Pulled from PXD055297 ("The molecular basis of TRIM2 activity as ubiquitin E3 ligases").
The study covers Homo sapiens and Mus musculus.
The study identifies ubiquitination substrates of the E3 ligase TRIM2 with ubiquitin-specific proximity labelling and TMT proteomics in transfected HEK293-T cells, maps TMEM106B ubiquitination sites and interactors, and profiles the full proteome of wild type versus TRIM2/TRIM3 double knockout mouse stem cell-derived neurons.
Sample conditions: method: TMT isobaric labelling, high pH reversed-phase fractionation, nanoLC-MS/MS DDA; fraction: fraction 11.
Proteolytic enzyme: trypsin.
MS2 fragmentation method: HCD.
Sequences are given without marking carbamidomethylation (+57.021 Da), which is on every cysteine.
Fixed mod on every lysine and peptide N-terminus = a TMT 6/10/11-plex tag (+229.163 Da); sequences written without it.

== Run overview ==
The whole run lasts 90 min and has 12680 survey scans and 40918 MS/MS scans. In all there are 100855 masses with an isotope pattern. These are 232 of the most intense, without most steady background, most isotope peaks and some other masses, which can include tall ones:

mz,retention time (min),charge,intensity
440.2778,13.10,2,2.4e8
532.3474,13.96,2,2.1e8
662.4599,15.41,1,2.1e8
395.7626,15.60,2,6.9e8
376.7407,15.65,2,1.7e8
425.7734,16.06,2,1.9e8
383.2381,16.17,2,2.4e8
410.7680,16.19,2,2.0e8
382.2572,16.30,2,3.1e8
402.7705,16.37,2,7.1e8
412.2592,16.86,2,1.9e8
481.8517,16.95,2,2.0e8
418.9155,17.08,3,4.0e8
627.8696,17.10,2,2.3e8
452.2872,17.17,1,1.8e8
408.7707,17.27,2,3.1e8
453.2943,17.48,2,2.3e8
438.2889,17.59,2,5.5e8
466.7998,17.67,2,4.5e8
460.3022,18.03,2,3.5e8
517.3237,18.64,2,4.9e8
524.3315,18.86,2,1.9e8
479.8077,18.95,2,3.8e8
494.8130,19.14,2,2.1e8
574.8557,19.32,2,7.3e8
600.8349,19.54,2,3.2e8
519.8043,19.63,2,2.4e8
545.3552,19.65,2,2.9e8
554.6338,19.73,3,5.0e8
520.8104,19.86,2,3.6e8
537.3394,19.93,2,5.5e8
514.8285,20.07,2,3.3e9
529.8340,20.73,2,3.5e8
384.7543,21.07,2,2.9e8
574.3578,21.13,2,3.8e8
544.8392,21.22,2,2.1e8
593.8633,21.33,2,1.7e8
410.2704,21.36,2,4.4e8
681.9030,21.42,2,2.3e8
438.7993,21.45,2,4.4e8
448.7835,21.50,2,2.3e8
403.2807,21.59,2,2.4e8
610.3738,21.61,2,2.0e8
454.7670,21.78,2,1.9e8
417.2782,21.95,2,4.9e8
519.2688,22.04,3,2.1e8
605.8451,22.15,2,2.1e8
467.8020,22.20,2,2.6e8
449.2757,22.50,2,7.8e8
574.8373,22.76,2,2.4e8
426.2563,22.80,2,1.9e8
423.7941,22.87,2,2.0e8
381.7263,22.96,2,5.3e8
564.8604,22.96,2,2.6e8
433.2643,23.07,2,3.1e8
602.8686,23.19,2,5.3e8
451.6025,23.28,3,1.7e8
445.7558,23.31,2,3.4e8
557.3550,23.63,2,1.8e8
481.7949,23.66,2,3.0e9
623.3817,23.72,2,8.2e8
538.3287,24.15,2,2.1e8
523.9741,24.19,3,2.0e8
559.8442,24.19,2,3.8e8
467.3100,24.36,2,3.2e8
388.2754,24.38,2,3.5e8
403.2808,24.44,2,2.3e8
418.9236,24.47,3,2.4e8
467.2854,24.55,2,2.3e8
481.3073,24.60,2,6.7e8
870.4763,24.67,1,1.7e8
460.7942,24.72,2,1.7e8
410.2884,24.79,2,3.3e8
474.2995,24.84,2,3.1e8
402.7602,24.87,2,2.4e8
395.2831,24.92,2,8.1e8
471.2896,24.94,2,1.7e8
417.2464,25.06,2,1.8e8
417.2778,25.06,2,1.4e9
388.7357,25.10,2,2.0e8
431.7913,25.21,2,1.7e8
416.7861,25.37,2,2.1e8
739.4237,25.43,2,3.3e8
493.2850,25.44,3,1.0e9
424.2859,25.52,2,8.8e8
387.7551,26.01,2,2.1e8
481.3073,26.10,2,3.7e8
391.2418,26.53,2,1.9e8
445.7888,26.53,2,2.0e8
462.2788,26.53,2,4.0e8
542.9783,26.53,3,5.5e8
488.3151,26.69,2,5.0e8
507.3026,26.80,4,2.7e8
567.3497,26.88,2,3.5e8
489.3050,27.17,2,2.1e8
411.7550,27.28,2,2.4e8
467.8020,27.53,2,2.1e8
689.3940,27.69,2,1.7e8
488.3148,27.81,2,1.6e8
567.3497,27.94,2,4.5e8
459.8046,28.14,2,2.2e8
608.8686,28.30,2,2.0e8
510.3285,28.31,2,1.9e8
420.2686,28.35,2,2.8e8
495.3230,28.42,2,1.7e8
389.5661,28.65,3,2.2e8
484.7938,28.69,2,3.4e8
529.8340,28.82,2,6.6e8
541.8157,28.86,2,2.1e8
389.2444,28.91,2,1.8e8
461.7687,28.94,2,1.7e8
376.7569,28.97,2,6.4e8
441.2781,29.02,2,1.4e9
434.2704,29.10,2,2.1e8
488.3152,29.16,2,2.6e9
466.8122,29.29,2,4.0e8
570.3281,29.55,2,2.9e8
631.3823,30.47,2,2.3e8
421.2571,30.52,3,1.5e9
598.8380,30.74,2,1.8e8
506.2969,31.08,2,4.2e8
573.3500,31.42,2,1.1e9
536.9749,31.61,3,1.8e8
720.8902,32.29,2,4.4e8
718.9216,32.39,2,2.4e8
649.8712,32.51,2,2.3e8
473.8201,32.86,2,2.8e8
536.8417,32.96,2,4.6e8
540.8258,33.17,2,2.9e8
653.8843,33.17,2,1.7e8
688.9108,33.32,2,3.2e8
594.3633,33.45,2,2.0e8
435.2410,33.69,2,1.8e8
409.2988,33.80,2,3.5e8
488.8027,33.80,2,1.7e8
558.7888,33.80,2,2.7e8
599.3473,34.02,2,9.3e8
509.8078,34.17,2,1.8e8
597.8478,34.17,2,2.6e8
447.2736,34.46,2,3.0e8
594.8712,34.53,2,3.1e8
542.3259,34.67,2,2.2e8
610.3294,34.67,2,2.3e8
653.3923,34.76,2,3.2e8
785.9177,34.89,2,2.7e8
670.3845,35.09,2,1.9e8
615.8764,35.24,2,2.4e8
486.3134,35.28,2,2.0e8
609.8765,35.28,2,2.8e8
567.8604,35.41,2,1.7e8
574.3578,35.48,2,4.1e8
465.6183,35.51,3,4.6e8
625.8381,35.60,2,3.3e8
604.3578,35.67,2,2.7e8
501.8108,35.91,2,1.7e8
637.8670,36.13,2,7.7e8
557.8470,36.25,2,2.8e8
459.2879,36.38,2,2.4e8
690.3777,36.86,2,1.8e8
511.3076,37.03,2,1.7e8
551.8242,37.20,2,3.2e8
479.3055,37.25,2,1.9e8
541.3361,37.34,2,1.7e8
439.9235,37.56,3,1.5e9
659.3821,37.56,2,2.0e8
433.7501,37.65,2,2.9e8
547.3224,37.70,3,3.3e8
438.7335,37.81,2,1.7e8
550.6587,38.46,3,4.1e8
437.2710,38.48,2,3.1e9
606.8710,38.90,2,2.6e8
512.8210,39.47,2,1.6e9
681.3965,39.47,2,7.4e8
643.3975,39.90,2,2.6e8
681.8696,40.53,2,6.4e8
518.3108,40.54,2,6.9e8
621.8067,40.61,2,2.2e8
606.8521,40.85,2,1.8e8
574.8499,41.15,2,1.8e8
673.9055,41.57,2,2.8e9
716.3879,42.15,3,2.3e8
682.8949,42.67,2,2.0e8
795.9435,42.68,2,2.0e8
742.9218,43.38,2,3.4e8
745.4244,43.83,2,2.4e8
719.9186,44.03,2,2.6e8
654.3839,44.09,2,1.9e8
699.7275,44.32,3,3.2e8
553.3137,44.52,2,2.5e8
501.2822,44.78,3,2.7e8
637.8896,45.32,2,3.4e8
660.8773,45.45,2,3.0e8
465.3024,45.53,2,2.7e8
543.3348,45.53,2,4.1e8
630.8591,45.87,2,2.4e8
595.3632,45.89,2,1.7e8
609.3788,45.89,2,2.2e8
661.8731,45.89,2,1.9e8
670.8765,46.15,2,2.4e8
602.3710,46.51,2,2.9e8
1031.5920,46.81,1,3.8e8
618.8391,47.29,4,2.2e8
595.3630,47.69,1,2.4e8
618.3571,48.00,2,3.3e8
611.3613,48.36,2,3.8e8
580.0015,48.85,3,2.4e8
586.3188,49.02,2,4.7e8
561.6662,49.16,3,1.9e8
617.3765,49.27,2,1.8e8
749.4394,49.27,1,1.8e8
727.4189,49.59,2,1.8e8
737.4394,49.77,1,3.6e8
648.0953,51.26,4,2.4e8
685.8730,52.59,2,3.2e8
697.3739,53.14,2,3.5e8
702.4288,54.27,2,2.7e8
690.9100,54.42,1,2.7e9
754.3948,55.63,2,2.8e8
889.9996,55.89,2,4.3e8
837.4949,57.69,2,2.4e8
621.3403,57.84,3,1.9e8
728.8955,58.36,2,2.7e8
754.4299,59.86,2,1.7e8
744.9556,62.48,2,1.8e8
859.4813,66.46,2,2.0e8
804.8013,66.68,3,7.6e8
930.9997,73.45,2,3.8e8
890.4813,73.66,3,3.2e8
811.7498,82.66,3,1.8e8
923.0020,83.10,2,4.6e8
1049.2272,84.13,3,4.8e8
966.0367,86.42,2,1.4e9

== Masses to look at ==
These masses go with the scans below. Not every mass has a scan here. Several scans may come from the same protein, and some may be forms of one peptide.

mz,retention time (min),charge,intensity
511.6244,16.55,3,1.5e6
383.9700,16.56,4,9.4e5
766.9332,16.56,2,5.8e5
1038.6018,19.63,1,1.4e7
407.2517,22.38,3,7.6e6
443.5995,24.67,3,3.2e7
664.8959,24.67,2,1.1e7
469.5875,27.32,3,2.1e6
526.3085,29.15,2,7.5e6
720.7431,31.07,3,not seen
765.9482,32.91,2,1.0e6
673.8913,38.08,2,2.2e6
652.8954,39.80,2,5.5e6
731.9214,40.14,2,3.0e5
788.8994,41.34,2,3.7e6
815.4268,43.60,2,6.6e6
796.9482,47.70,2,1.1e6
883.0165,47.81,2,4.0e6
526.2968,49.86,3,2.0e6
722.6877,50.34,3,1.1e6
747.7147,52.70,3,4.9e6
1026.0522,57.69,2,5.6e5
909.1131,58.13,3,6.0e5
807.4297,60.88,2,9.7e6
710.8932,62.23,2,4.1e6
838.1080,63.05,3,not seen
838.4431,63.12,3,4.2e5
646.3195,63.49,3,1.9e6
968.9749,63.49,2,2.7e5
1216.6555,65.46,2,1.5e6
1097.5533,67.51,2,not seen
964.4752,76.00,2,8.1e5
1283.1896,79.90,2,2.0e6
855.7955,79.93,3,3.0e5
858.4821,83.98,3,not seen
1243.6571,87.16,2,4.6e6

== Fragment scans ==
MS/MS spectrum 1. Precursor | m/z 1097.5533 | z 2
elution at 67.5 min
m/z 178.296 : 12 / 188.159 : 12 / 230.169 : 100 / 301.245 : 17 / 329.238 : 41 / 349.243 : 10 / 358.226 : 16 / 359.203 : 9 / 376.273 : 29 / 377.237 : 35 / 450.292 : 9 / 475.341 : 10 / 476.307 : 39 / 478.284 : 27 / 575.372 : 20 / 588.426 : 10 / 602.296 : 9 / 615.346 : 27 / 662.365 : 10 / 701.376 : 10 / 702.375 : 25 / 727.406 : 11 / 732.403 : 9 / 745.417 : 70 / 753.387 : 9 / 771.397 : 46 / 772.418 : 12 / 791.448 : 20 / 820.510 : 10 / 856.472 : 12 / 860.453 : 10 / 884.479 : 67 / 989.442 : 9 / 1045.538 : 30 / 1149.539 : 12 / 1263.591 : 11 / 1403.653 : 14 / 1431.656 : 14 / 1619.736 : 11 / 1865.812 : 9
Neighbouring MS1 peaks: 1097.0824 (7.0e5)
Identified fragments:
359.203 y3
860.453 y8
1045.538 y10
1403.653 y13
1619.736 y15
329.238 b1
476.307 b2
575.372 b3
791.448 b5
1263.591 b9
301.245 a1
230.169 cleaved tag
Ranking:
1) VFVTDENDNAPVFASPSR - 0.90
Protein: Protocadherin-16 (Dchs1, E9PVD3)

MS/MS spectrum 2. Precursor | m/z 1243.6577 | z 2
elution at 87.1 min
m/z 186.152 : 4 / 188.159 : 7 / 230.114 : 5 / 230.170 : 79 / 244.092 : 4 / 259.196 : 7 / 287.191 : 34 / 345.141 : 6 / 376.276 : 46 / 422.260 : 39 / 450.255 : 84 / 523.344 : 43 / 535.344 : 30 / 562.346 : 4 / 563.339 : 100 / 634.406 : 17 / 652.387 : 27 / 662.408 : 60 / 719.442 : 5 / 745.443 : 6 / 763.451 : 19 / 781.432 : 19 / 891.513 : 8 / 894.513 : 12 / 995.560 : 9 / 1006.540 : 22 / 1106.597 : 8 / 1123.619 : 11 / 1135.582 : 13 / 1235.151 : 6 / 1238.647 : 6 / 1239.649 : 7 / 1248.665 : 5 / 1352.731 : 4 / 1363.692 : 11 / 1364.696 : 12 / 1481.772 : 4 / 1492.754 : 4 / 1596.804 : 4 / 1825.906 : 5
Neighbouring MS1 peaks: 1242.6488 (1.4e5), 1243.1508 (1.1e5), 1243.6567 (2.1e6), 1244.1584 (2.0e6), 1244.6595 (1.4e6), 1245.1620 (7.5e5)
Identified fragments:
376.276 y1
523.344 y2
652.387 y3
781.432 y4
894.513 y5
995.560 y6
1123.619 y7
1238.647 y8
287.191 b1
450.255 b2
563.339 b3
662.408 b4
763.451 b5
891.513 b6
1006.540 b7
1135.582 b8
1248.665 b9
1363.692 b10
1106.597 y7-NH3
745.443 b5-H2O
259.196 a1
422.260 a2
535.344 a3
1235.151 parent-NH3++
230.114 internal TQ
244.092 internal QD
345.141 internal TQD
230.170 cleaved tag
1239.649 y8 isotope
1364.696 b10 isotope
Ranking:
1) GYLVTQDELDQTLEEFK - 0.99
Protein: DNA-directed RNA polymerases I, II, and III subunit RPABC1 (Polr2e, Q80UW8)

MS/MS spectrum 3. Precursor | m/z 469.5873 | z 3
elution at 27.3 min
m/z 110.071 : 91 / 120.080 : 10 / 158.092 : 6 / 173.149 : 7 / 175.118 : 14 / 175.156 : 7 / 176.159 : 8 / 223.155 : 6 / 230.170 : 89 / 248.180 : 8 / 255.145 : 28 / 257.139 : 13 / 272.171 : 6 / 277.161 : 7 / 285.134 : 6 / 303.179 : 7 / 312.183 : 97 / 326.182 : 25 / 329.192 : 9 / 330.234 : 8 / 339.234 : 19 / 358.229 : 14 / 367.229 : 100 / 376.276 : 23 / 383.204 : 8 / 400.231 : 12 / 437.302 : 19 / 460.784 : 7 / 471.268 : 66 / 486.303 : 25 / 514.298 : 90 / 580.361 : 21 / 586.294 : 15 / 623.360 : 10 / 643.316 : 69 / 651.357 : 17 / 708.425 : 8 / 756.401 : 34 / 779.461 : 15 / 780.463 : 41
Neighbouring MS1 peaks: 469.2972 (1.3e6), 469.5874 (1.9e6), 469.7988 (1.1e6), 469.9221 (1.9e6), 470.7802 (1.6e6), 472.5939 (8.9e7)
Identified fragments:
175.118 y1
272.171 y2
329.192 y3
400.231 y4
471.268 y5
586.294 y6
643.316 y7
756.401 y8
367.229 b1
514.298 b2
651.357 b3
326.182 b3++
158.092 y1-NH3
255.145 y2-NH3
383.204 y4-NH3
285.134 y6-NH3++
339.234 a1
486.303 a2
623.360 a3
110.071 imm H
120.080 imm F
230.170 cleaved tag
Ranking:
1) HFHLGDAAGPR - 0.99
Protein: Zinc finger protein 444 (Zfp444, Q3TDV8)

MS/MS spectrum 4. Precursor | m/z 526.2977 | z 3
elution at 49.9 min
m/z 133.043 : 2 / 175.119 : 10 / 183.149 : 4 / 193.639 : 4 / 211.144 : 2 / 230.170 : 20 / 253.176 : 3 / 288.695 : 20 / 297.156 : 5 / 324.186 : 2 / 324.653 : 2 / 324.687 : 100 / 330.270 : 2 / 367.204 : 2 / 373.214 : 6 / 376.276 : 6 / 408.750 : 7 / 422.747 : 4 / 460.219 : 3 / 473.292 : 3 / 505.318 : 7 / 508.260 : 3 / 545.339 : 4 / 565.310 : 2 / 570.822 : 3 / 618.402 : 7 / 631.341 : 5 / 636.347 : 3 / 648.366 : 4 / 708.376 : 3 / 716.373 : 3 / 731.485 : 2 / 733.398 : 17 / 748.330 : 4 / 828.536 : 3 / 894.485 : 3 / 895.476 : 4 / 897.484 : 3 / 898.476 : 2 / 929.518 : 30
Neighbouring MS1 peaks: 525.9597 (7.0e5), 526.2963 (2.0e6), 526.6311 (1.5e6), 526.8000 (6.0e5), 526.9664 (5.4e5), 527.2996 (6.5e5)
Identified fragments:
175.119 y1
565.310 y4
636.347 y5
733.398 y6
367.204 y6++
929.518 y8
193.639 b1++
648.366 b3
324.687 b3++
373.214 b4++
422.747 b5++
570.822 b8++
716.373 y6-NH3
631.341 b3-NH3
297.156 internal PAQ
460.219 internal PAQY
230.170 cleaved tag
Ranking:
1) RFDPVPAQYVR - 0.99
Protein: Neuropilin-2 (Nrp2, O35375)

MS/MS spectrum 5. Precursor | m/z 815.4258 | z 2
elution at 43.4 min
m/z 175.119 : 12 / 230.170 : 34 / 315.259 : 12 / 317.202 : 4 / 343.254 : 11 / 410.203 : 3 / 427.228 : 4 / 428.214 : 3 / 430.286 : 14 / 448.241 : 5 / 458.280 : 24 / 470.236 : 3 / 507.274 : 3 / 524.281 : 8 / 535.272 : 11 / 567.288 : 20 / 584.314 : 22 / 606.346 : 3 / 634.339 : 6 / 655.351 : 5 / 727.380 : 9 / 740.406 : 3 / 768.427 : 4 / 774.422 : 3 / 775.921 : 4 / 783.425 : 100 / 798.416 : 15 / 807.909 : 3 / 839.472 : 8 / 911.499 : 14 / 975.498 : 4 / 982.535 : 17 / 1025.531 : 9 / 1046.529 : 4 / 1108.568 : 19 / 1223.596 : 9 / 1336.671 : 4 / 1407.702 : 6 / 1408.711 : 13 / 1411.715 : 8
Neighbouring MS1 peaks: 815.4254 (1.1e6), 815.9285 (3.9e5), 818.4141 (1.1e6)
Identified fragments:
175.119 y1
584.314 y5
655.351 y6
839.472 y8
1025.531 y10
343.254 b1
458.280 b2
975.498 b7
1046.529 b8
470.236 y4-NH3
567.288 y5-NH3
1108.568 y11-CH4SO
1223.596 y12-CH4SO
727.380 b5-CH4SO
798.416 b6-CH4SO
911.499 b7-CH4SO
982.535 b8-CH4SO
315.259 a1
430.286 a2
783.425 parent-CH4SO++
410.203 internal PPSQ
230.170 cleaved tag
Ranking:
1) LDM(+15.99)GEALAPPSQR - 0.99
Protein: Proline-, glutamic acid- and leucine-rich protein 1 (Pelp1, Q9DBD5)

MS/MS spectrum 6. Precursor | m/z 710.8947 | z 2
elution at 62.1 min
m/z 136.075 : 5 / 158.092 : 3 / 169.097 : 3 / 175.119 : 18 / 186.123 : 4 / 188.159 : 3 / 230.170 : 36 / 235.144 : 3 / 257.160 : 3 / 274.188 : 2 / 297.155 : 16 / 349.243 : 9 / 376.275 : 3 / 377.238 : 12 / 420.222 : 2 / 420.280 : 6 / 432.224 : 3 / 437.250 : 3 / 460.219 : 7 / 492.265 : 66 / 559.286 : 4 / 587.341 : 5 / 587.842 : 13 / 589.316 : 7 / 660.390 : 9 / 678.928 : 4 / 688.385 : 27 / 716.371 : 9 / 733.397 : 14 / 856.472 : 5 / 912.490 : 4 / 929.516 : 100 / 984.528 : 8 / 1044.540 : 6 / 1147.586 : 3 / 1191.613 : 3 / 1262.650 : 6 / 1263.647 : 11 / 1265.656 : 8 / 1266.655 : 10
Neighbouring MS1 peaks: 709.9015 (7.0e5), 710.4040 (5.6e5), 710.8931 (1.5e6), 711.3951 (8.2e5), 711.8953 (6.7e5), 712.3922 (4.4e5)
Against scan 4, this peptide measures about 156.10 Da lighter. Recurring here: scan 4's y1, y6 and y8. Shifted by that mass: that scan's b3 to 492.265 (b2 here).
Identified fragments:
175.119 y1
274.188 y2
437.250 y3
733.397 y6
929.516 y8
1044.540 y9
377.238 b1
492.265 b2
589.316 b3
688.385 b4
856.472 b6
984.528 b7
1147.586 b8
158.092 y1-NH3
257.160 y2-NH3
420.222 y3-NH3
716.371 y6-NH3
912.490 y8-NH3
349.243 a1
660.390 a4
169.097 internal PA
297.155 internal PAQ
460.219 internal PAQY
559.286 internal PAQYV
136.075 imm Y
230.170 cleaved tag
Ranking:
1) FDPVPAQYVR - 0.99
Protein: Neuropilin-2 (Nrp2, O35375)

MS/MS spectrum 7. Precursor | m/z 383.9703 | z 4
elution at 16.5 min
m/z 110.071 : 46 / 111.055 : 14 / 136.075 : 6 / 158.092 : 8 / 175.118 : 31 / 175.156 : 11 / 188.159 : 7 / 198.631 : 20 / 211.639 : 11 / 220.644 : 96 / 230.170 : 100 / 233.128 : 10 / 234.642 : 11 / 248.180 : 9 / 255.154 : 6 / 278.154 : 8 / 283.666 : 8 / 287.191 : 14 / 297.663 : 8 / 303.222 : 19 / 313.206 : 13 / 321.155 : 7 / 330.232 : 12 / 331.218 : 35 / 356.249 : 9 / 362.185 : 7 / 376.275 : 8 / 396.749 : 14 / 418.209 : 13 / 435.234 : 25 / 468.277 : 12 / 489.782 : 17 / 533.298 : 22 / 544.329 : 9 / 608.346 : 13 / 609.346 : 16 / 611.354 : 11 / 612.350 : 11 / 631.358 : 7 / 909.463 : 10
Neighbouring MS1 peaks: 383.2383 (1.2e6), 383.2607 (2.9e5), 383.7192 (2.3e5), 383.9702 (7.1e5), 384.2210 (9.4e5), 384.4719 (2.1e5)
Identified fragments:
175.118 y1
435.234 y3
396.749 y4++
489.782 y6++
533.298 y7++
331.218 b1
468.277 b2
234.642 b2++
278.154 b3++
158.092 y1-NH3
321.155 y2-NH3
418.209 y3-NH3
297.663 b4-H2O++
362.185 b5-H2O++
303.222 a1
544.329 internal GEK
631.358 internal SGEK
110.071 imm H
136.075 imm Y
230.170 cleaved tag
Ranking:
1) THSGEKPYR - 0.99
Protein: Zinc finger protein 48 (ZNF48, Q96MX3, Homo sapiens) (or a close relative)

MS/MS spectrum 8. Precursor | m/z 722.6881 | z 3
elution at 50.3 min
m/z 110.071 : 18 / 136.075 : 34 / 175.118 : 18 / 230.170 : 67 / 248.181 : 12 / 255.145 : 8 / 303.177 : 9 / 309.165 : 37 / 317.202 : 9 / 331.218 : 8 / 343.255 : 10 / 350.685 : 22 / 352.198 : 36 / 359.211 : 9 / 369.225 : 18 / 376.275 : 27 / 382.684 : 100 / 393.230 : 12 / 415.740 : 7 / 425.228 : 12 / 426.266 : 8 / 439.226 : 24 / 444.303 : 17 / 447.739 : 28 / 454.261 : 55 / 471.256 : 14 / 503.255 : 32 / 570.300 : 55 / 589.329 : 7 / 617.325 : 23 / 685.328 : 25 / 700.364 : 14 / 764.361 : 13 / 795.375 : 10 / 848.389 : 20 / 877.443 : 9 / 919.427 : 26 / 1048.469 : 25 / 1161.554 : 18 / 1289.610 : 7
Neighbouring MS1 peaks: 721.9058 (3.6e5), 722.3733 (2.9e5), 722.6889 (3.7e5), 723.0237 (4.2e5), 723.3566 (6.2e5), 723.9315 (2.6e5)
Identified fragments:
175.118 y1
369.225 y3
570.300 y6
685.328 y7
848.389 y8
919.427 y9
1048.469 y10
1161.554 y11
1289.610 y12
317.202 b1
454.261 b2
617.325 b3
309.165 b3++
764.361 b4
382.684 b4++
877.443 b5
439.226 b5++
503.255 b6++
255.145 y2-NH3
352.198 y3-NH3
700.364 b4-CH4SO
426.266 a2
589.329 a3
110.071 imm H
136.075 imm Y
230.170 cleaved tag
Ranking:
1) SHYM(+15.99)LQLEAYDGGSPPR - 0.99
Protein: Protocadherin-16 (Dchs1, E9PVD3)

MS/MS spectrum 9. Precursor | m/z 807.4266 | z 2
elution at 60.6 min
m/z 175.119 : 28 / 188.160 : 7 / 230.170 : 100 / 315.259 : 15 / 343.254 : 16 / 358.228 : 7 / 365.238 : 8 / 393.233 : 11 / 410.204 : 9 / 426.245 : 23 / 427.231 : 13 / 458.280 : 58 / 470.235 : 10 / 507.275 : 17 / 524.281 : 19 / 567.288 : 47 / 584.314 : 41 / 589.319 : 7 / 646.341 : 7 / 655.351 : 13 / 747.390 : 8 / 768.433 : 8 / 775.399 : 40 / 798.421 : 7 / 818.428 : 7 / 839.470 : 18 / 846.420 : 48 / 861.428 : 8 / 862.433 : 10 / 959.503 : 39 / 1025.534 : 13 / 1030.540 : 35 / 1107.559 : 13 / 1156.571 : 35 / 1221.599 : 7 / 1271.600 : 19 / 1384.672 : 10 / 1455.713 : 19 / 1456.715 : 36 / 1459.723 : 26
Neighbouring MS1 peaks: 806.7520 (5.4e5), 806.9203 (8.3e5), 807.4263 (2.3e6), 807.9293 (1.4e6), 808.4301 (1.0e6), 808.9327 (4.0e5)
Compared with scan 5, the neutral mass is about 16.00 Da lighter. Recurring here: scan 5's b1, b2, y1, y5, y6, y8 and y10. Moved by the same mass: that scan's b7 to 959.503, b8 to 1030.540.
Identified fragments:
175.119 y1
584.314 y5
655.351 y6
768.433 y7
839.470 y8
1025.534 y10
1156.571 y11
1271.600 y12
343.254 b1
458.280 b2
589.319 b3
646.341 b4
846.420 b6
959.503 b7
1030.540 b8
470.235 y4-NH3
567.288 y5-NH3
315.259 a1
818.428 a6
798.421 parent-H2O++
410.204 internal PPSQ
230.170 cleaved tag
Ranking:
1) LDMGEALAPPSQR - 0.99
Protein: Proline-, glutamic acid- and leucine-rich protein 1 (Pelp1, Q9DBD5)

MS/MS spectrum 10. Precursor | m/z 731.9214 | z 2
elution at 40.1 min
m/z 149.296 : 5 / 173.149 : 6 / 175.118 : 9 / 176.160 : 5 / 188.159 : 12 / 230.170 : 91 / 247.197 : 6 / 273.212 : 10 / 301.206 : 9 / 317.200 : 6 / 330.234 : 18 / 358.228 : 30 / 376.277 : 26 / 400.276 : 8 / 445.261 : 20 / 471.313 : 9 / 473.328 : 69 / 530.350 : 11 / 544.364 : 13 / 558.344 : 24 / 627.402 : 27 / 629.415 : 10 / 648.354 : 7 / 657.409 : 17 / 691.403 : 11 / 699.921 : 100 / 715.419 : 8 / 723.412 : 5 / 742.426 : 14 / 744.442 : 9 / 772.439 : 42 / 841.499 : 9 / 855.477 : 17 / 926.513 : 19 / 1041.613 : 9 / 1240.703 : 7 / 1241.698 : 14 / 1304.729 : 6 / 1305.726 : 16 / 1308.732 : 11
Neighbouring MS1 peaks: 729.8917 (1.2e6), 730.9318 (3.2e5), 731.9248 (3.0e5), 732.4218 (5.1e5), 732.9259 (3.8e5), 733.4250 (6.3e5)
Identified fragments:
376.277 y1
473.328 y2
544.364 y3
691.403 y4
358.228 b1
445.261 b2
558.344 b3
657.409 b4
772.439 b5
627.402 y4-CH4SO
742.426 y5-CH4SO
841.499 y6-CH4SO
1041.613 y8-CH4SO
855.477 b6-CH4SO
926.513 b7-CH4SO
330.234 a1
530.350 a3
629.415 a4
744.442 a5
699.921 parent-CH4SO++
723.412 parent-NH3++
230.170 cleaved tag
Ranking:
1) QSLVDM(+15.99)APK - 0.99
Protein: DNA-directed RNA polymerases I, II, and III subunit RPABC1 (Polr2e, Q80UW8)

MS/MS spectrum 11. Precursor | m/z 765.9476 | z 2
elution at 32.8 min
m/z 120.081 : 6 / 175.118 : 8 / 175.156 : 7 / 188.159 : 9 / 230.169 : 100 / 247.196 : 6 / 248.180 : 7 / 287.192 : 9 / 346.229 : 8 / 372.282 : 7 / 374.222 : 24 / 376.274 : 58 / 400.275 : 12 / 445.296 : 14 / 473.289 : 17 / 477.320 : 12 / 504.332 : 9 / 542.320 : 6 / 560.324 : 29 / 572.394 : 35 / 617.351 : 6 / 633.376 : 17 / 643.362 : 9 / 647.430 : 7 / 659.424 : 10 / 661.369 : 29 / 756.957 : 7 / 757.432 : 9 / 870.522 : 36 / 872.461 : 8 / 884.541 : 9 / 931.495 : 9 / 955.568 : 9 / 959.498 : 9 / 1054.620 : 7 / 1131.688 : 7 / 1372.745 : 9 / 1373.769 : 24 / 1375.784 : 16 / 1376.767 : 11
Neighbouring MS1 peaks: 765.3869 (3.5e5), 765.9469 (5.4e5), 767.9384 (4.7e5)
Identified fragments:
376.274 y1
572.394 y3
659.424 y4
870.522 y6
287.192 b1
374.222 b2
473.289 b3
560.324 b4
661.369 b5
872.461 b7
959.498 b8
542.320 b4-H2O
643.362 b5-H2O
346.229 a2
445.296 a3
633.376 a5
931.495 a8
757.432 parent-NH3++
230.169 cleaved tag
Ranking:
1) GSVSTPNSPVK - 0.99
Protein: Tetratricopeptide repeat protein 28 (Ttc28, Q80XJ3)

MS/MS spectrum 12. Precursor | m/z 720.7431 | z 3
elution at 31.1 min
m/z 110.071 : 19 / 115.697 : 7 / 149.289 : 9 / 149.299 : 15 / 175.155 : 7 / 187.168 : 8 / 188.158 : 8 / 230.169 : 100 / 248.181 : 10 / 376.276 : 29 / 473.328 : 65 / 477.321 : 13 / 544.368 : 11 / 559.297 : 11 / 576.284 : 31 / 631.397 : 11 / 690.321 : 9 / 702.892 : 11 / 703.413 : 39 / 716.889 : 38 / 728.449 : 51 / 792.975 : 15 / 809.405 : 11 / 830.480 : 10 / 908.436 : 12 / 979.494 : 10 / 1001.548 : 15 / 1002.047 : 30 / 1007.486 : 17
Identified fragments:
376.276 y1
473.328 y2
544.368 y3
631.397 y4
728.449 y5
792.975 y12++
576.284 b4
690.321 b6
716.889 b11++
230.169 cleaved tag
Ranking:
1) GSSDGGLQSGKPSAPK - 0.90
Protein: Proline-, glutamic acid- and leucine-rich protein 1 (Pelp1, Q9DBD5)

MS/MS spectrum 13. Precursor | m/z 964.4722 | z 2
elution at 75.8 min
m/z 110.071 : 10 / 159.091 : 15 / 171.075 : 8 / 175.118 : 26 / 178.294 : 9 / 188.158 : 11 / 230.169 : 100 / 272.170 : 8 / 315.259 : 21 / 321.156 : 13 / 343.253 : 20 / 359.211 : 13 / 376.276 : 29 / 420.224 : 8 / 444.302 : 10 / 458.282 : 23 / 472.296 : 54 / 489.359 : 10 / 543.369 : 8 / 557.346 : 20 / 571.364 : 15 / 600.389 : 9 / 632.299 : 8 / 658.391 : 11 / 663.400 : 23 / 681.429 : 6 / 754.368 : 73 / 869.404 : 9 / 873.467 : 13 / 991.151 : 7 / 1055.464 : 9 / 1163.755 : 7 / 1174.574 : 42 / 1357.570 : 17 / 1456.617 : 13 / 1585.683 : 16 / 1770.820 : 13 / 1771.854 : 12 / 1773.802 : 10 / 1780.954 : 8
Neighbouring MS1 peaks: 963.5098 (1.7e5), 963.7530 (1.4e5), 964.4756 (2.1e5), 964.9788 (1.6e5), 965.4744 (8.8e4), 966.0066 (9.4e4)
Identified fragments:
175.118 y1
754.368 y5
869.404 y6
1055.464 y8
1357.570 y11
1585.683 y13
343.253 b1
472.296 b2
571.364 b3
658.391 b4
1174.574 b9
321.156 y2-NH3
420.224 y3-NH3
315.259 a1
444.302 a2
543.369 a3
159.091 imm W
230.169 cleaved tag
Ranking:
1) LEVSTNGEDWMVYR - 0.99
Protein: Neuropilin-2 (Nrp2, O35375)

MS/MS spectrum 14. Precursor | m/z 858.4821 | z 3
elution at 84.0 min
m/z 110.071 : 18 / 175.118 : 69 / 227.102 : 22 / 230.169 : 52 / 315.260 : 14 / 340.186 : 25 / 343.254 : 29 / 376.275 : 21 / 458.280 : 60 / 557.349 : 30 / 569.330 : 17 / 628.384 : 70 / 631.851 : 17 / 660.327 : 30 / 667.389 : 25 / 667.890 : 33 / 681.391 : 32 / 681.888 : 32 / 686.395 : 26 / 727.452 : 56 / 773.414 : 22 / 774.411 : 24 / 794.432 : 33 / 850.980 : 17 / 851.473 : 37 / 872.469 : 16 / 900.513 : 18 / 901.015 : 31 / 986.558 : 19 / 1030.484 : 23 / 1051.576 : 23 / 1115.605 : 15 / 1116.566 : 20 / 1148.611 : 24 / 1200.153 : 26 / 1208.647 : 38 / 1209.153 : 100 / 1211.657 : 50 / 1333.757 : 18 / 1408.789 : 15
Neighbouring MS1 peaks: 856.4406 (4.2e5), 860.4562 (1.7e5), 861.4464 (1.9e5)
Identified fragments:
175.118 y1
660.327 y6
773.414 y7
872.469 y8
1211.657 y11
1115.605 y22++
343.254 b1
631.851 b11++
681.391 b12++
794.432 b14++
850.980 b15++
900.513 b16++
1148.611 b10-NH3
315.260 a1
340.186 internal PEL
230.169 cleaved tag
681.888 b12++ isotope
774.411 y7 isotope
901.015 b16++ isotope
Ranking:
1) LETRPGPGGAPVPELVIAGELDR picked at isotope +1 - 0.90
Protein: Protocadherin-16 (Dchs1, E9PVD3)

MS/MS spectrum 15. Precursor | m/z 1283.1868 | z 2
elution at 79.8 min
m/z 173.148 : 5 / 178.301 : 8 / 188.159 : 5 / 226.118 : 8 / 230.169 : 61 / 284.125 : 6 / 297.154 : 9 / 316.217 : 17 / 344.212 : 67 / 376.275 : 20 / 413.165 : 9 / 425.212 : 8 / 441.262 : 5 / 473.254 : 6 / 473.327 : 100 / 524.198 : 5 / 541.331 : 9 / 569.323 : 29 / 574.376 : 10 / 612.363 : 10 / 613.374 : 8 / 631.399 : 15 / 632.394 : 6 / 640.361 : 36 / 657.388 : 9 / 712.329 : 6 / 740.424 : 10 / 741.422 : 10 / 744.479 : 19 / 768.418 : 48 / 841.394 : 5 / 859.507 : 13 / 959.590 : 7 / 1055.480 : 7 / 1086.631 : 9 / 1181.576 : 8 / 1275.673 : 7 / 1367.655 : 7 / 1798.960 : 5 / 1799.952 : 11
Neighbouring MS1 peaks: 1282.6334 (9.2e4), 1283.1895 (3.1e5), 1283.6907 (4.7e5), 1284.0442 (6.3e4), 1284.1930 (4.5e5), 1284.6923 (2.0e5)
Identified fragments:
376.275 y1
473.327 y2
574.376 y3
631.399 y4
744.479 y5
859.507 y6
1086.631 y8
344.212 b1
441.262 b2
569.323 b3
640.361 b4
768.418 b5
316.217 a1
541.331 a3
612.363 a4
740.424 a5
226.118 internal PQ
284.125 internal PGE
297.154 internal PQA
413.165 internal PGEE
425.212 internal PQAQ
712.329 internal PGEEWL
230.169 cleaved tag
Ranking:
1) NPQAQPGEEWLQVDLGTPK - 0.99
Protein: Neuropilin-2 (Nrp2, O35375)

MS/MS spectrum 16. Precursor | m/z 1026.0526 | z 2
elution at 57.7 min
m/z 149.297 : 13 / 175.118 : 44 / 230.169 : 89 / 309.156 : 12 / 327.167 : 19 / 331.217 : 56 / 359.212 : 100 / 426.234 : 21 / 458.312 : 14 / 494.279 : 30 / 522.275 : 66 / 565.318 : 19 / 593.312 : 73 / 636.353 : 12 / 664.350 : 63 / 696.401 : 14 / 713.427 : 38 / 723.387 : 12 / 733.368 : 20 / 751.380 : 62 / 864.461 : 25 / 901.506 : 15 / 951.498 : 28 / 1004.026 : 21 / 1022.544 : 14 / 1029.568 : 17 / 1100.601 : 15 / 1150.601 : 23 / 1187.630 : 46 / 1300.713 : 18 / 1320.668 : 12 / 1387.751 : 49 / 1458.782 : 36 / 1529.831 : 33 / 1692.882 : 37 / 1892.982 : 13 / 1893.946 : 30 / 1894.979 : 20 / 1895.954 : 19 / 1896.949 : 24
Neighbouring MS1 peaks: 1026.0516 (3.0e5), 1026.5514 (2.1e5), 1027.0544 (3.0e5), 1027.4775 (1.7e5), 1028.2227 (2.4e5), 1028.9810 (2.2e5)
Identified fragments:
175.118 y1
458.312 y4
713.427 y7
901.506 y9
1029.568 y10
1100.601 y11
1187.630 y12
1300.713 y13
1387.751 y14
1458.782 y15
1529.831 y16
1692.882 y17
359.212 b1
522.275 b2
593.312 b3
664.350 b4
751.380 b5
864.461 b6
951.498 b7
1022.544 b8
1150.601 b9
696.401 y7-NH3
733.368 b5-H2O
1320.668 b11-H2O
331.217 a1
494.279 a2
565.318 a3
636.353 a4
723.387 a5
327.167 internal PGTA
426.234 internal PGTAV
230.169 cleaved tag
Ranking:
1) EYAASLSAQSTPGTAVLR - 0.99
Protein: Protocadherin-16 (Dchs1, E9PVD3)

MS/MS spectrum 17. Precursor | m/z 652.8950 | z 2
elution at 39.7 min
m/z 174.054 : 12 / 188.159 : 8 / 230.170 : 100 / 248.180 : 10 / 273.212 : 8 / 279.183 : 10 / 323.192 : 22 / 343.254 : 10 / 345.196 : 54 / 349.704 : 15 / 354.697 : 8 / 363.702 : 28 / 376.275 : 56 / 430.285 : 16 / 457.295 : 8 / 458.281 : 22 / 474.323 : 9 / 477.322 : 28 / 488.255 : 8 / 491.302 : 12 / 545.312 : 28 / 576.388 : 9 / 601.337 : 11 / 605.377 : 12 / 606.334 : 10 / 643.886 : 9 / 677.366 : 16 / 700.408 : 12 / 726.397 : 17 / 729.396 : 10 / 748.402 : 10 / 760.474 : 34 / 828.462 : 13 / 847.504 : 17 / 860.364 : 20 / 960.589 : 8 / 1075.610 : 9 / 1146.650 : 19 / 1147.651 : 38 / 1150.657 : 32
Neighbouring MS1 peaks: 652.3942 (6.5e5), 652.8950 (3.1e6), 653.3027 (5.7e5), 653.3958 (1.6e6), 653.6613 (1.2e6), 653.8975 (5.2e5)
Identified fragments:
376.275 y1
477.322 y2
576.388 y3
760.474 y5
847.504 y6
960.589 y7
345.196 b1
458.281 b2
545.312 b3
729.396 b5
828.462 b6
430.285 a2
643.886 parent-H2O++
230.170 cleaved tag
Ranking:
1) DISPSVTK - 0.99
Protein: RING1 and YY1-binding protein (Rybp, Q8CCI5)

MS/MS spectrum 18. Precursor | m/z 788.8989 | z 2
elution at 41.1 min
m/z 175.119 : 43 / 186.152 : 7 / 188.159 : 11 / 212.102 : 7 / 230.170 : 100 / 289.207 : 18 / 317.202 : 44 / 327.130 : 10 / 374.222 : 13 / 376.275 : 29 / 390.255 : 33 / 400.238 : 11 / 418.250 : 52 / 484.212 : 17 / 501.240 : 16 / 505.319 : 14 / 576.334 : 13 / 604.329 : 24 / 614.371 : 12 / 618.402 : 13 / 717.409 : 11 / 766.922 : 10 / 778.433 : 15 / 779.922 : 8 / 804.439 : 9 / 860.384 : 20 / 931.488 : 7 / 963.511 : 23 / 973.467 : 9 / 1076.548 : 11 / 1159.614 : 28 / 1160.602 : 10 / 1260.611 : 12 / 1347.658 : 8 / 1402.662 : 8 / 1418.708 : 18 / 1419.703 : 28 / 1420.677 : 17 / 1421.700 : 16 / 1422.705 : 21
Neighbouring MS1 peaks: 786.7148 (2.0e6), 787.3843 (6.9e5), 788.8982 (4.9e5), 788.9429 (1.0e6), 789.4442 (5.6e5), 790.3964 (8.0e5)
Identified fragments:
175.119 y1
501.240 y4
860.384 y8
973.467 y9
1260.611 y11
317.202 b1
418.250 b2
604.329 b3
717.409 b4
804.439 b5
1076.548 b8
1402.662 b11
484.212 y4-NH3
400.238 b2-H2O
289.207 a1
390.255 a2
576.334 a3
212.102 internal NP
327.130 internal PND
230.170 cleaved tag
Ranking:
1) STWISSANPNDR - 0.99
Protein: Neuropilin-2 (Nrp2, O35375)

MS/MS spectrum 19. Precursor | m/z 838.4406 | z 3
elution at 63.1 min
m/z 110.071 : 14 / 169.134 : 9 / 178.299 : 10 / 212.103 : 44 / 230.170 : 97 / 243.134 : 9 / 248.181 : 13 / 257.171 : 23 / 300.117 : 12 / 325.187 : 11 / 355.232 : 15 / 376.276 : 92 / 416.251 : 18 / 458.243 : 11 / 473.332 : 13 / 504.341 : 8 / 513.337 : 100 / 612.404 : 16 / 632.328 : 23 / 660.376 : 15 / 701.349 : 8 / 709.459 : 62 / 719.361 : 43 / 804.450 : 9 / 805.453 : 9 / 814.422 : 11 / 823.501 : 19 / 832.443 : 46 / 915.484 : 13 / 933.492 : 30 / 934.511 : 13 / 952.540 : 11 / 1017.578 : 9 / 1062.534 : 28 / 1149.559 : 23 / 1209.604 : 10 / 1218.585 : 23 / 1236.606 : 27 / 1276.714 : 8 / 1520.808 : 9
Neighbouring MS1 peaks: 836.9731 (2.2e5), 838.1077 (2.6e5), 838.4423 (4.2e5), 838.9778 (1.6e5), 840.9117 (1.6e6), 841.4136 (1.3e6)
Identified fragments:
376.276 y1
513.337 y2
257.171 y2++
612.404 y3
709.459 y4
355.232 y4++
823.501 y5
952.540 y6
1276.714 y9
416.251 b1
632.328 b3
719.361 b4
832.443 b5
933.492 b6
1062.534 b7
1149.559 b8
1236.606 b9
701.349 b4-H2O
814.422 b5-H2O
915.484 b6-H2O
1218.585 b9-H2O
804.450 a5
212.103 internal PN
243.134 internal LE
325.187 internal PNL
110.071 imm H
230.170 cleaved tag
805.453 a5 isotope
Ranking:
1) WSESITESSPNLENPVHK picked at isotope +1 - 0.99
Protein: Versican core protein (Vcan, Q62059)

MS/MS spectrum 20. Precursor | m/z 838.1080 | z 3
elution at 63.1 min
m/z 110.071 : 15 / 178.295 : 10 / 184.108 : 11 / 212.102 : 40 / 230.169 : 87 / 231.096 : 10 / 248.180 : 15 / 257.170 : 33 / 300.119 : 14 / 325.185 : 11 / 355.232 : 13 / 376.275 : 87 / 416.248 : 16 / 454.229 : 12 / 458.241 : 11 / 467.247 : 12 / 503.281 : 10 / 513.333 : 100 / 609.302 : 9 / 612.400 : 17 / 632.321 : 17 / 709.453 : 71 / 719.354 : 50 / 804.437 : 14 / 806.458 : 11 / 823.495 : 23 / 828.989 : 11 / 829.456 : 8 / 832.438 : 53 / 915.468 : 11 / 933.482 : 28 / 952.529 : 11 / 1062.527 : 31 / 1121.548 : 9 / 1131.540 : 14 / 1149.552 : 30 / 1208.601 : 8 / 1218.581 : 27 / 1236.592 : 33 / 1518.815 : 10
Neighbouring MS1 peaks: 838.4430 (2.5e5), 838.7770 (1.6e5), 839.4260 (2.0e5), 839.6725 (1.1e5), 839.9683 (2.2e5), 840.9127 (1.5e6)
Identified fragments:
376.275 y1
513.333 y2
257.170 y2++
612.400 y3
709.453 y4
355.232 y4++
823.495 y5
952.529 y6
416.248 b1
503.281 b2
632.321 b3
719.354 b4
832.438 b5
933.482 b6
1062.527 b7
1149.552 b8
1236.592 b9
915.468 b6-H2O
1131.540 b8-H2O
1218.581 b9-H2O
804.437 a5
1208.601 a9
184.108 internal PN-CO
212.102 internal PN
231.096 internal TE
325.185 internal PNL
454.229 internal PNLE
110.071 imm H
230.169 cleaved tag
Ranking:
1) WSESITESSPNLENPVHK - 0.99
Protein: Versican core protein (Vcan, Q62059)

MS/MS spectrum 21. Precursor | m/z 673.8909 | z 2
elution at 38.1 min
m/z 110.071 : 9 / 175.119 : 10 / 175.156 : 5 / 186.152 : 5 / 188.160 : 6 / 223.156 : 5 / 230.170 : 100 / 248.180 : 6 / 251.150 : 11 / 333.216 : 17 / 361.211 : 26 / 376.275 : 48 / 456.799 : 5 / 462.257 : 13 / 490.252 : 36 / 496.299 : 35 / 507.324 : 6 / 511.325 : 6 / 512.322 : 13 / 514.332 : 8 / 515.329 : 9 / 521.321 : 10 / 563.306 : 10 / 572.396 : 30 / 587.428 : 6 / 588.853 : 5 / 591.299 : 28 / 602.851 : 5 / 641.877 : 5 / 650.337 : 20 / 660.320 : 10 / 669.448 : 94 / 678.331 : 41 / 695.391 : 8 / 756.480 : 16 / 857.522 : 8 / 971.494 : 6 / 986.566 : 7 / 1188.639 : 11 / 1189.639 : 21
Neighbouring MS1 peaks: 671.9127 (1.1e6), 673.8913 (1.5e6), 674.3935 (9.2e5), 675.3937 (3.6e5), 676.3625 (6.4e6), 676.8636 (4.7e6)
Identified fragments:
376.275 y1
572.396 y3
669.448 y4
756.480 y5
857.522 y6
986.566 y7
361.211 b1
490.252 b2
591.299 b3
678.331 b4
660.320 b4-H2O
333.216 a1
462.257 a2
563.306 a3
650.337 a4
230.170 cleaved tag
Ranking:
1) METSPPVK - 0.99
Protein: Versican core protein (Vcan, Q62059)

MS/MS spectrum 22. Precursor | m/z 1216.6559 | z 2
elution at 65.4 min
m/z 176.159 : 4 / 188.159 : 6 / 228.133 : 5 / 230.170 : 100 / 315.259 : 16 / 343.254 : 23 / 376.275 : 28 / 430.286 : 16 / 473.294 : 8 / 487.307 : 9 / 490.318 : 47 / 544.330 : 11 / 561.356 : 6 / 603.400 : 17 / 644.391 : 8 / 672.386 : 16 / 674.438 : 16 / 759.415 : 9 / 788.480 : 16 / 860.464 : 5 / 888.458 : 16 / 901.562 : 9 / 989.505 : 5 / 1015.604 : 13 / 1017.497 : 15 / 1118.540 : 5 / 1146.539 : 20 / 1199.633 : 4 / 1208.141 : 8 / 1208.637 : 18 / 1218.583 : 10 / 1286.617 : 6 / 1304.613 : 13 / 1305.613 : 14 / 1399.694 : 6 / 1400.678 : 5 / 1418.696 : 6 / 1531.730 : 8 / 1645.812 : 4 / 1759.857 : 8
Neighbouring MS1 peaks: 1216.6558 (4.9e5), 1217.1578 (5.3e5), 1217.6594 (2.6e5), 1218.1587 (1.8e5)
Identified fragments:
376.275 y1
490.318 y2
603.400 y3
674.438 y4
788.480 y5
901.562 y6
1015.604 y7
343.254 b1
430.286 b2
487.307 b3
544.330 b4
672.386 b5
759.415 b6
888.458 b7
1017.497 b8
1146.539 b9
1304.613 b11
1531.730 b13
473.294 y2-NH3
1286.617 b11-H2O
1399.694 b12-H2O
1400.678 b12-NH3
315.259 a1
644.391 a5
860.464 a7
989.505 a8
1208.141 parent-NH3++
228.133 internal IN
230.170 cleaved tag
1208.637 parent-NH3++ isotope
1305.613 b11 isotope
Ranking:
1) LSGGQSEEEASINLNAINK - 0.99
Protein: Fructose-bisphosphate aldolase A (Aldoa, P05064)

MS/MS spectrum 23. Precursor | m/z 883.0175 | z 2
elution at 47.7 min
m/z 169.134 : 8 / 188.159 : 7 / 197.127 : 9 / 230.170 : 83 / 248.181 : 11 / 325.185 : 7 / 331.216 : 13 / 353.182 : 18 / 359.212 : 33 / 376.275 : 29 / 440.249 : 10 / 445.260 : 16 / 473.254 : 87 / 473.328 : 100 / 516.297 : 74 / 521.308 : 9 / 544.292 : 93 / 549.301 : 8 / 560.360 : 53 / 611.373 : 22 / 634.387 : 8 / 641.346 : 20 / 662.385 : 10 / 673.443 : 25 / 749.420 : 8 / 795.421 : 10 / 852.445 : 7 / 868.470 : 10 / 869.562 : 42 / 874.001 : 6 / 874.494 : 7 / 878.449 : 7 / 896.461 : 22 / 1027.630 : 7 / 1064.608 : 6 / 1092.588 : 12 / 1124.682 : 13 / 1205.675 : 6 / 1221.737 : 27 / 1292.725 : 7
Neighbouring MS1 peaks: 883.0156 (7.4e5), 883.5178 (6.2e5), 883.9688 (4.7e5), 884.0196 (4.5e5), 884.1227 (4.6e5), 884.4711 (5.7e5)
Identified fragments:
376.275 y1
473.328 y2
560.360 y3
673.443 y4
869.562 y6
1027.630 y8
1124.682 y9
1221.737 y10
611.373 y10++
359.212 b1
473.254 b2
544.292 b3
641.346 b4
795.421 b6
896.461 b7
1092.588 b9
1205.675 b10
878.449 b7-H2O
331.216 a1
445.260 a2
516.297 a3
868.470 a7
874.001 parent-H2O++
874.494 parent-NH3++
169.134 internal PV-CO
197.127 internal PV
353.182 internal PPGT
549.301 internal PPGTPV
230.170 cleaved tag
Ranking:
1) ENAPPGTPVISPK - 0.99
Protein: Protocadherin-16 (Dchs1, E9PVD3)

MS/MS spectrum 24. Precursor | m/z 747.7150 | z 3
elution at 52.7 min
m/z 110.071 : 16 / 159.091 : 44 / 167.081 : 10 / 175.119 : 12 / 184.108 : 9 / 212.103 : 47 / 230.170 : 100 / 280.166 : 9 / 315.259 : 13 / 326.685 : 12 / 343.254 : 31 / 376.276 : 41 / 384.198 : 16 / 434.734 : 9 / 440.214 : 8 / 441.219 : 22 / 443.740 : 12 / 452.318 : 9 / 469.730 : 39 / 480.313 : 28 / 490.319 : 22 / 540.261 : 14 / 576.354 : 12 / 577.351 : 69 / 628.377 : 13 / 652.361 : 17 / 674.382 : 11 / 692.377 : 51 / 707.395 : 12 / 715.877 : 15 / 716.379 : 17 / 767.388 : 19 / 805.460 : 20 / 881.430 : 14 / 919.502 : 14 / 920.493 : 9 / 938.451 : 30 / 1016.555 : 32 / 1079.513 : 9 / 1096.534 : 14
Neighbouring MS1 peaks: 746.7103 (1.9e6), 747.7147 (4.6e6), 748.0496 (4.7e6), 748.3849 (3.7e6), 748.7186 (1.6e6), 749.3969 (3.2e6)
Identified fragments:
376.276 y1
490.319 y2
577.351 y3
692.377 y4
805.460 y5
919.502 y6
1016.555 y7
343.254 b1
480.313 b2
652.361 b4
326.685 b4++
767.388 b5
384.198 b5++
881.430 b6
441.219 b6++
938.451 b7
469.730 b7++
315.259 a1
452.318 a2
184.108 internal PN-CO
212.103 internal PN
440.214 internal PNLD
110.071 imm H
159.091 imm W
230.170 cleaved tag
Ranking:
1) LHGDDNGWTPNLDSNK - 0.99
Protein: Neuropilin-2 (Nrp2, O35375)

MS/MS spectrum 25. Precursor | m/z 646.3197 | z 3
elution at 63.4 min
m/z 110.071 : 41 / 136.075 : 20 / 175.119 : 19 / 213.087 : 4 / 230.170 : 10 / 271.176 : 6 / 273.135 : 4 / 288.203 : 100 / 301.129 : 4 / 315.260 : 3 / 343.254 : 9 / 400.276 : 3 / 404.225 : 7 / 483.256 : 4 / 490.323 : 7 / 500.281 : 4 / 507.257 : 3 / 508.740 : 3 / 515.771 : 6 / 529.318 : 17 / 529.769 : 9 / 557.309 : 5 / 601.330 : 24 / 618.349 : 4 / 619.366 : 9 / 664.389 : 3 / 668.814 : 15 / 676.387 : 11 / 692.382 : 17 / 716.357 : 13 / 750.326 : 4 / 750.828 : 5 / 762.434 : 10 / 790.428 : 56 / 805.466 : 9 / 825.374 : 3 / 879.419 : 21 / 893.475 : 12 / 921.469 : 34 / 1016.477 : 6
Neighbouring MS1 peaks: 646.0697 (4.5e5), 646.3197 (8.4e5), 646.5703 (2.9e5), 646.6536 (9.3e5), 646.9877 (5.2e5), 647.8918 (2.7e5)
Identified fragments:
175.119 y1
288.203 y2
500.281 y4
601.330 y5
716.357 y6
879.419 y7
1016.477 y8
508.740 y8++
343.254 b1
490.323 b2
619.366 b3
676.387 b4
790.428 b5
921.469 b6
529.769 b7++
668.814 b9++
825.374 b12++
271.176 y2-NH3
483.256 y4-NH3
315.260 a1
762.434 a5
893.475 a6
213.087 internal PD
273.135 internal HY-CO
301.129 internal HY
110.071 imm H
136.075 imm Y
230.170 cleaved tag
Ranking:
1) LFEGNMHYDTPDIR - 0.99
Protein: Neuropilin-2 (Nrp2, O35375)
Probably co-isolated: GLEYLYLNVHDEDRDDQTR [z=4] - b2 400.276, y3 404.225, b3 529.318, b4 692.382, b5 805.466

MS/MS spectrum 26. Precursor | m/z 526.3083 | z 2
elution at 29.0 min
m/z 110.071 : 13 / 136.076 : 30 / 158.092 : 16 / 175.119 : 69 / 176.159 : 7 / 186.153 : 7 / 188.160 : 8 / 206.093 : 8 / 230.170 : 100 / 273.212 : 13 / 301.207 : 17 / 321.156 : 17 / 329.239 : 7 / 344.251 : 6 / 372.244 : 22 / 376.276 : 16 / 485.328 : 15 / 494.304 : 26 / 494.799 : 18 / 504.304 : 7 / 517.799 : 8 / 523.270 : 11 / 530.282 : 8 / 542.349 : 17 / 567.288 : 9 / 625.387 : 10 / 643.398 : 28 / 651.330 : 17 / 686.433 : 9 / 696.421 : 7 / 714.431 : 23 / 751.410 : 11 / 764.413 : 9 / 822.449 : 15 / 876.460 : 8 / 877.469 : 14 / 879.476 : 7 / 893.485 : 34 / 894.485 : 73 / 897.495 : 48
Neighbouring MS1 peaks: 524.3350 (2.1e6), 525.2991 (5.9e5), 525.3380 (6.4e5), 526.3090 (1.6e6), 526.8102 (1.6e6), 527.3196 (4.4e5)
Identified fragments:
175.119 y1
567.288 y5
751.410 y7
301.207 b1
372.244 b2
485.328 b3
542.349 b4
643.398 b5
714.431 b6
158.092 y1-NH3
321.156 y2-NH3
625.387 b5-H2O
696.421 b6-H2O
273.212 a1
344.251 a2
517.799 parent-NH3++
136.076 imm Y
230.170 cleaved tag
Ranking:
1) AALGTAYR - 0.99
Protein: Tetratricopeptide repeat protein 28 (Ttc28, Q80XJ3)

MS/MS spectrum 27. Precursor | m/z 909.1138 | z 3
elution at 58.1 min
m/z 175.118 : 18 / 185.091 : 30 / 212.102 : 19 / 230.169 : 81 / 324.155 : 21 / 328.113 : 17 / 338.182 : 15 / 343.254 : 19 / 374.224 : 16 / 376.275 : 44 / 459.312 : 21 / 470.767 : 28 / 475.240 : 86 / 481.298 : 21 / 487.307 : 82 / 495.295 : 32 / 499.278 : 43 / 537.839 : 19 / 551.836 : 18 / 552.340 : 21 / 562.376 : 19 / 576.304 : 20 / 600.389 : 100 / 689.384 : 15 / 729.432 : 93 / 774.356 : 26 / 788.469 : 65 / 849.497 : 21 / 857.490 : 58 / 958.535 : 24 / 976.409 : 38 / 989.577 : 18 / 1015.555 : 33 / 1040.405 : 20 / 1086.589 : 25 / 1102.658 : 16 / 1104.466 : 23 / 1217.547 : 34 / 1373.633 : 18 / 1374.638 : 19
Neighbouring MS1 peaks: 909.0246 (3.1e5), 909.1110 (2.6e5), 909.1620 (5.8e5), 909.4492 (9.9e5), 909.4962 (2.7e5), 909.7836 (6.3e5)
Identified fragments:
175.118 y1
338.182 y2
475.240 y3
1040.405 y8
374.224 b2
487.307 b3
600.389 b4
729.432 b5
857.490 b6
958.535 b7
1015.555 b8
1086.589 b9
774.356 y6-CH4SO
976.409 y8-CH4SO
1104.466 y9-CH4SO
1217.547 y10-CH4SO
1373.633 y12-CH4SO
459.312 a3
230.169 cleaved tag
1374.638 y12-CH4SO isotope
Ranking:
1) SGILEQTGATTGVLQSDTM(+15.99)DHYR - 0.99
Protein: Acidic fibroblast growth factor intracellular-binding protein (Fibp, Q9JI19)

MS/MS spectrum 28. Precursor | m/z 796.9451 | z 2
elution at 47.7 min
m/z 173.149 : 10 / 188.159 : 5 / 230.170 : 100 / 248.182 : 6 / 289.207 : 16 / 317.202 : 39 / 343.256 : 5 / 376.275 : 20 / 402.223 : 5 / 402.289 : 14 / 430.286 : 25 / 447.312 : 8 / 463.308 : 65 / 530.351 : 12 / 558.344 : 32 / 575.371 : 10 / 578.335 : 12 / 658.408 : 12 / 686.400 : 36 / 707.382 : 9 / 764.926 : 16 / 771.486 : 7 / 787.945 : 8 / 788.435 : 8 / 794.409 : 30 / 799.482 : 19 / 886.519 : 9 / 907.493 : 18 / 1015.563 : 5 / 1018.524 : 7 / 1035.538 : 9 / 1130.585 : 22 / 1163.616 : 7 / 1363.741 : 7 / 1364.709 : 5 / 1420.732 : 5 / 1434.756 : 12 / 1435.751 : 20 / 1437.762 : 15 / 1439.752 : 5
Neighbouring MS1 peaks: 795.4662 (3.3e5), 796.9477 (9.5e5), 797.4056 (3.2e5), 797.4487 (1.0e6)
Identified fragments:
376.275 y1
463.308 y2
578.335 y3
707.382 y4
794.409 y5
907.493 y6
1163.616 y8
317.202 b1
430.286 b2
558.344 b3
686.400 b4
799.482 b5
886.519 b6
1015.563 b7
1130.585 b8
1018.524 y7-NH3
289.207 a1
402.289 a2
530.351 a3
658.408 a4
787.945 parent-H2O++
788.435 parent-NH3++
230.170 cleaved tag
Ranking:
1) SLQQLSEDSK - 0.99
Protein: Protocadherin-16 (Dchs1, E9PVD3)

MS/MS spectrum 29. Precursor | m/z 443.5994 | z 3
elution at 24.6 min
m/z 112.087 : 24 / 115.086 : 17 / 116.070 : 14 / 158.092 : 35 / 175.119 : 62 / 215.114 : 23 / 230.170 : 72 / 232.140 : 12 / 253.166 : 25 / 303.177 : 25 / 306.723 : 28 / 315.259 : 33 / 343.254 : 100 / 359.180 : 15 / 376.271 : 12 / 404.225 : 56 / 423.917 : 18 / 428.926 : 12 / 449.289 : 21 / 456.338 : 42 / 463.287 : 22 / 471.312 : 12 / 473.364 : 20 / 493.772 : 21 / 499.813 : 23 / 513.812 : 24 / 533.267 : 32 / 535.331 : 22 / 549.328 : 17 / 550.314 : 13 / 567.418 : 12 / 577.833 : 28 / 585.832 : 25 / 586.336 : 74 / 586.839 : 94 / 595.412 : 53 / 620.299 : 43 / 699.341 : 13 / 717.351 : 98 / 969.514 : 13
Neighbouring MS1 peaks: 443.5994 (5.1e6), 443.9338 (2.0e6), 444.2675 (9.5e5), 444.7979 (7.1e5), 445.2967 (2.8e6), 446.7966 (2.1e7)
Identified fragments:
175.119 y1
232.140 y2
303.177 y3
404.225 y4
533.267 y5
620.299 y6
717.351 y7
359.180 y7++
493.772 y9++
343.254 b1
456.338 b2
306.723 b3++
463.287 b6++
513.812 b7++
549.328 b8++
158.092 y1-NH3
215.114 y2-NH3
699.341 y7-H2O
969.514 y9-NH3
595.412 b3-NH3
315.259 a1
112.087 imm R-NH3
230.170 cleaved tag
Ranking:
1) IIRPSETAGR - 0.99
Protein: DNA-directed RNA polymerases I, II, and III subunit RPABC1 (Polr2e, Q80UW8)

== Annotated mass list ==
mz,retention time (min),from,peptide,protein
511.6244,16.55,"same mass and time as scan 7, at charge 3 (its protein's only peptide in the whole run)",THSGEKPYR,ZNF48 (or a close relative) (rests on one peptide)
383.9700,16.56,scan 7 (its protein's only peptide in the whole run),THSGEKPYR,ZNF48 (or a close relative) (rests on one peptide)
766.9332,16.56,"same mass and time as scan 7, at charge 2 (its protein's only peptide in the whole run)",THSGEKPYR,ZNF48 (or a close relative) (rests on one peptide)
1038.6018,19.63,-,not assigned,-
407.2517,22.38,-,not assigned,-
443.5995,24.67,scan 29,IIRPSETAGR,Polr2e
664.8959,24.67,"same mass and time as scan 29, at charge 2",IIRPSETAGR,Polr2e
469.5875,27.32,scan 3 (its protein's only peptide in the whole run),HFHLGDAAGPR,Zfp444 (rests on one peptide)
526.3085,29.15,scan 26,AALGTAYR,Ttc28
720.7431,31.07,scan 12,GSSDGGLQSGKPSAPK,Pelp1
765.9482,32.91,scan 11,GSVSTPNSPVK,Ttc28
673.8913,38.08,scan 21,METSPPVK,Vcan
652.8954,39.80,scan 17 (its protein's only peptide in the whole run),DISPSVTK,Rybp (rests on one peptide)
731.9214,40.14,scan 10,QSLVDM(+15.99)APK,Polr2e
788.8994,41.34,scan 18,STWISSANPNDR,Nrp2
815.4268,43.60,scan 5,LDM(+15.99)GEALAPPSQR,Pelp1
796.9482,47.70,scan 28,SLQQLSEDSK,Dchs1
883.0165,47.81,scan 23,ENAPPGTPVISPK,Dchs1
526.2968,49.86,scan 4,RFDPVPAQYVR,Nrp2
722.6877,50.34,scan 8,SHYM(+15.99)LQLEAYDGGSPPR,Dchs1
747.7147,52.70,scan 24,LHGDDNGWTPNLDSNK,Nrp2
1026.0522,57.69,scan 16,EYAASLSAQSTPGTAVLR,Dchs1
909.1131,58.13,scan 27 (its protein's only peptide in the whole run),SGILEQTGATTGVLQSDTM(+15.99)DHYR,Fibp (rests on one peptide)
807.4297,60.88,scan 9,LDMGEALAPPSQR,Pelp1
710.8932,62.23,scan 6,FDPVPAQYVR,Nrp2
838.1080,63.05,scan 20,WSESITESSPNLENPVHK,Vcan
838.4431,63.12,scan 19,WSESITESSPNLENPVHK picked at isotope +1,Vcan
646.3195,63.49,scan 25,LFEGNMHYDTPDIR,Nrp2
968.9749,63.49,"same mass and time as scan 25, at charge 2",LFEGNMHYDTPDIR,Nrp2
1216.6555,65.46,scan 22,LSGGQSEEEASINLNAINK,Aldoa
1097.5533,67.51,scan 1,VFVTDENDNAPVFASPSR,Dchs1
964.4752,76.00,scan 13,LEVSTNGEDWMVYR,Nrp2
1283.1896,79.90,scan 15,NPQAQPGEEWLQVDLGTPK,Nrp2
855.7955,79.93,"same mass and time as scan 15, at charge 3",NPQAQPGEEWLQVDLGTPK,Nrp2
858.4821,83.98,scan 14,LETRPGPGGAPVPELVIAGELDR picked at isotope +1,Dchs1
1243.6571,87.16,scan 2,GYLVTQDELDQTLEEFK,Polr2e

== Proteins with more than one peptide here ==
- Scans 1, 8, 14, 16, 23 and 28: 6 peptides of Protocadherin-16 (Dchs1, E9PVD3). These scans cover residues 187-209, 213-229, 683-700, 1137-1146, 1527-1544 and 2072-2084 of its 3291 residues.
- Scans 2, 10 and 29: 3 peptides of DNA-directed RNA polymerases I, II, and III subunit RPABC1 (Polr2e, Q80UW8). These scans cover residues 25-41, 116-124 and 193-202 of its 210 residues.
- Scans 4, 6, 13, 15, 18, 24 and 25: 7 peptides of Neuropilin-2 (Nrp2, O35375). These scans cover residues 311-326, 363-376, 478-496, 548-572 and 667-678 of its 931 residues.
- Scans 5, 9 and 12: 2 peptides of Proline-, glutamic acid- and leucine-rich protein 1 (Pelp1, Q9DBD5). These scans cover residues 481-496 and 500-512 of its 1123 residues.
- Scans 11 and 26: 2 peptides of Tetratricopeptide repeat protein 28 (Ttc28, Q80XJ3). These scans cover residues 752-759 and 2095-2105 of its 2450 residues.
- Scans 19, 20 and 21: 2 peptides of Versican core protein (Vcan, Q62059). These scans cover residues 26-33 and 1487-1504 of its 3357 residues.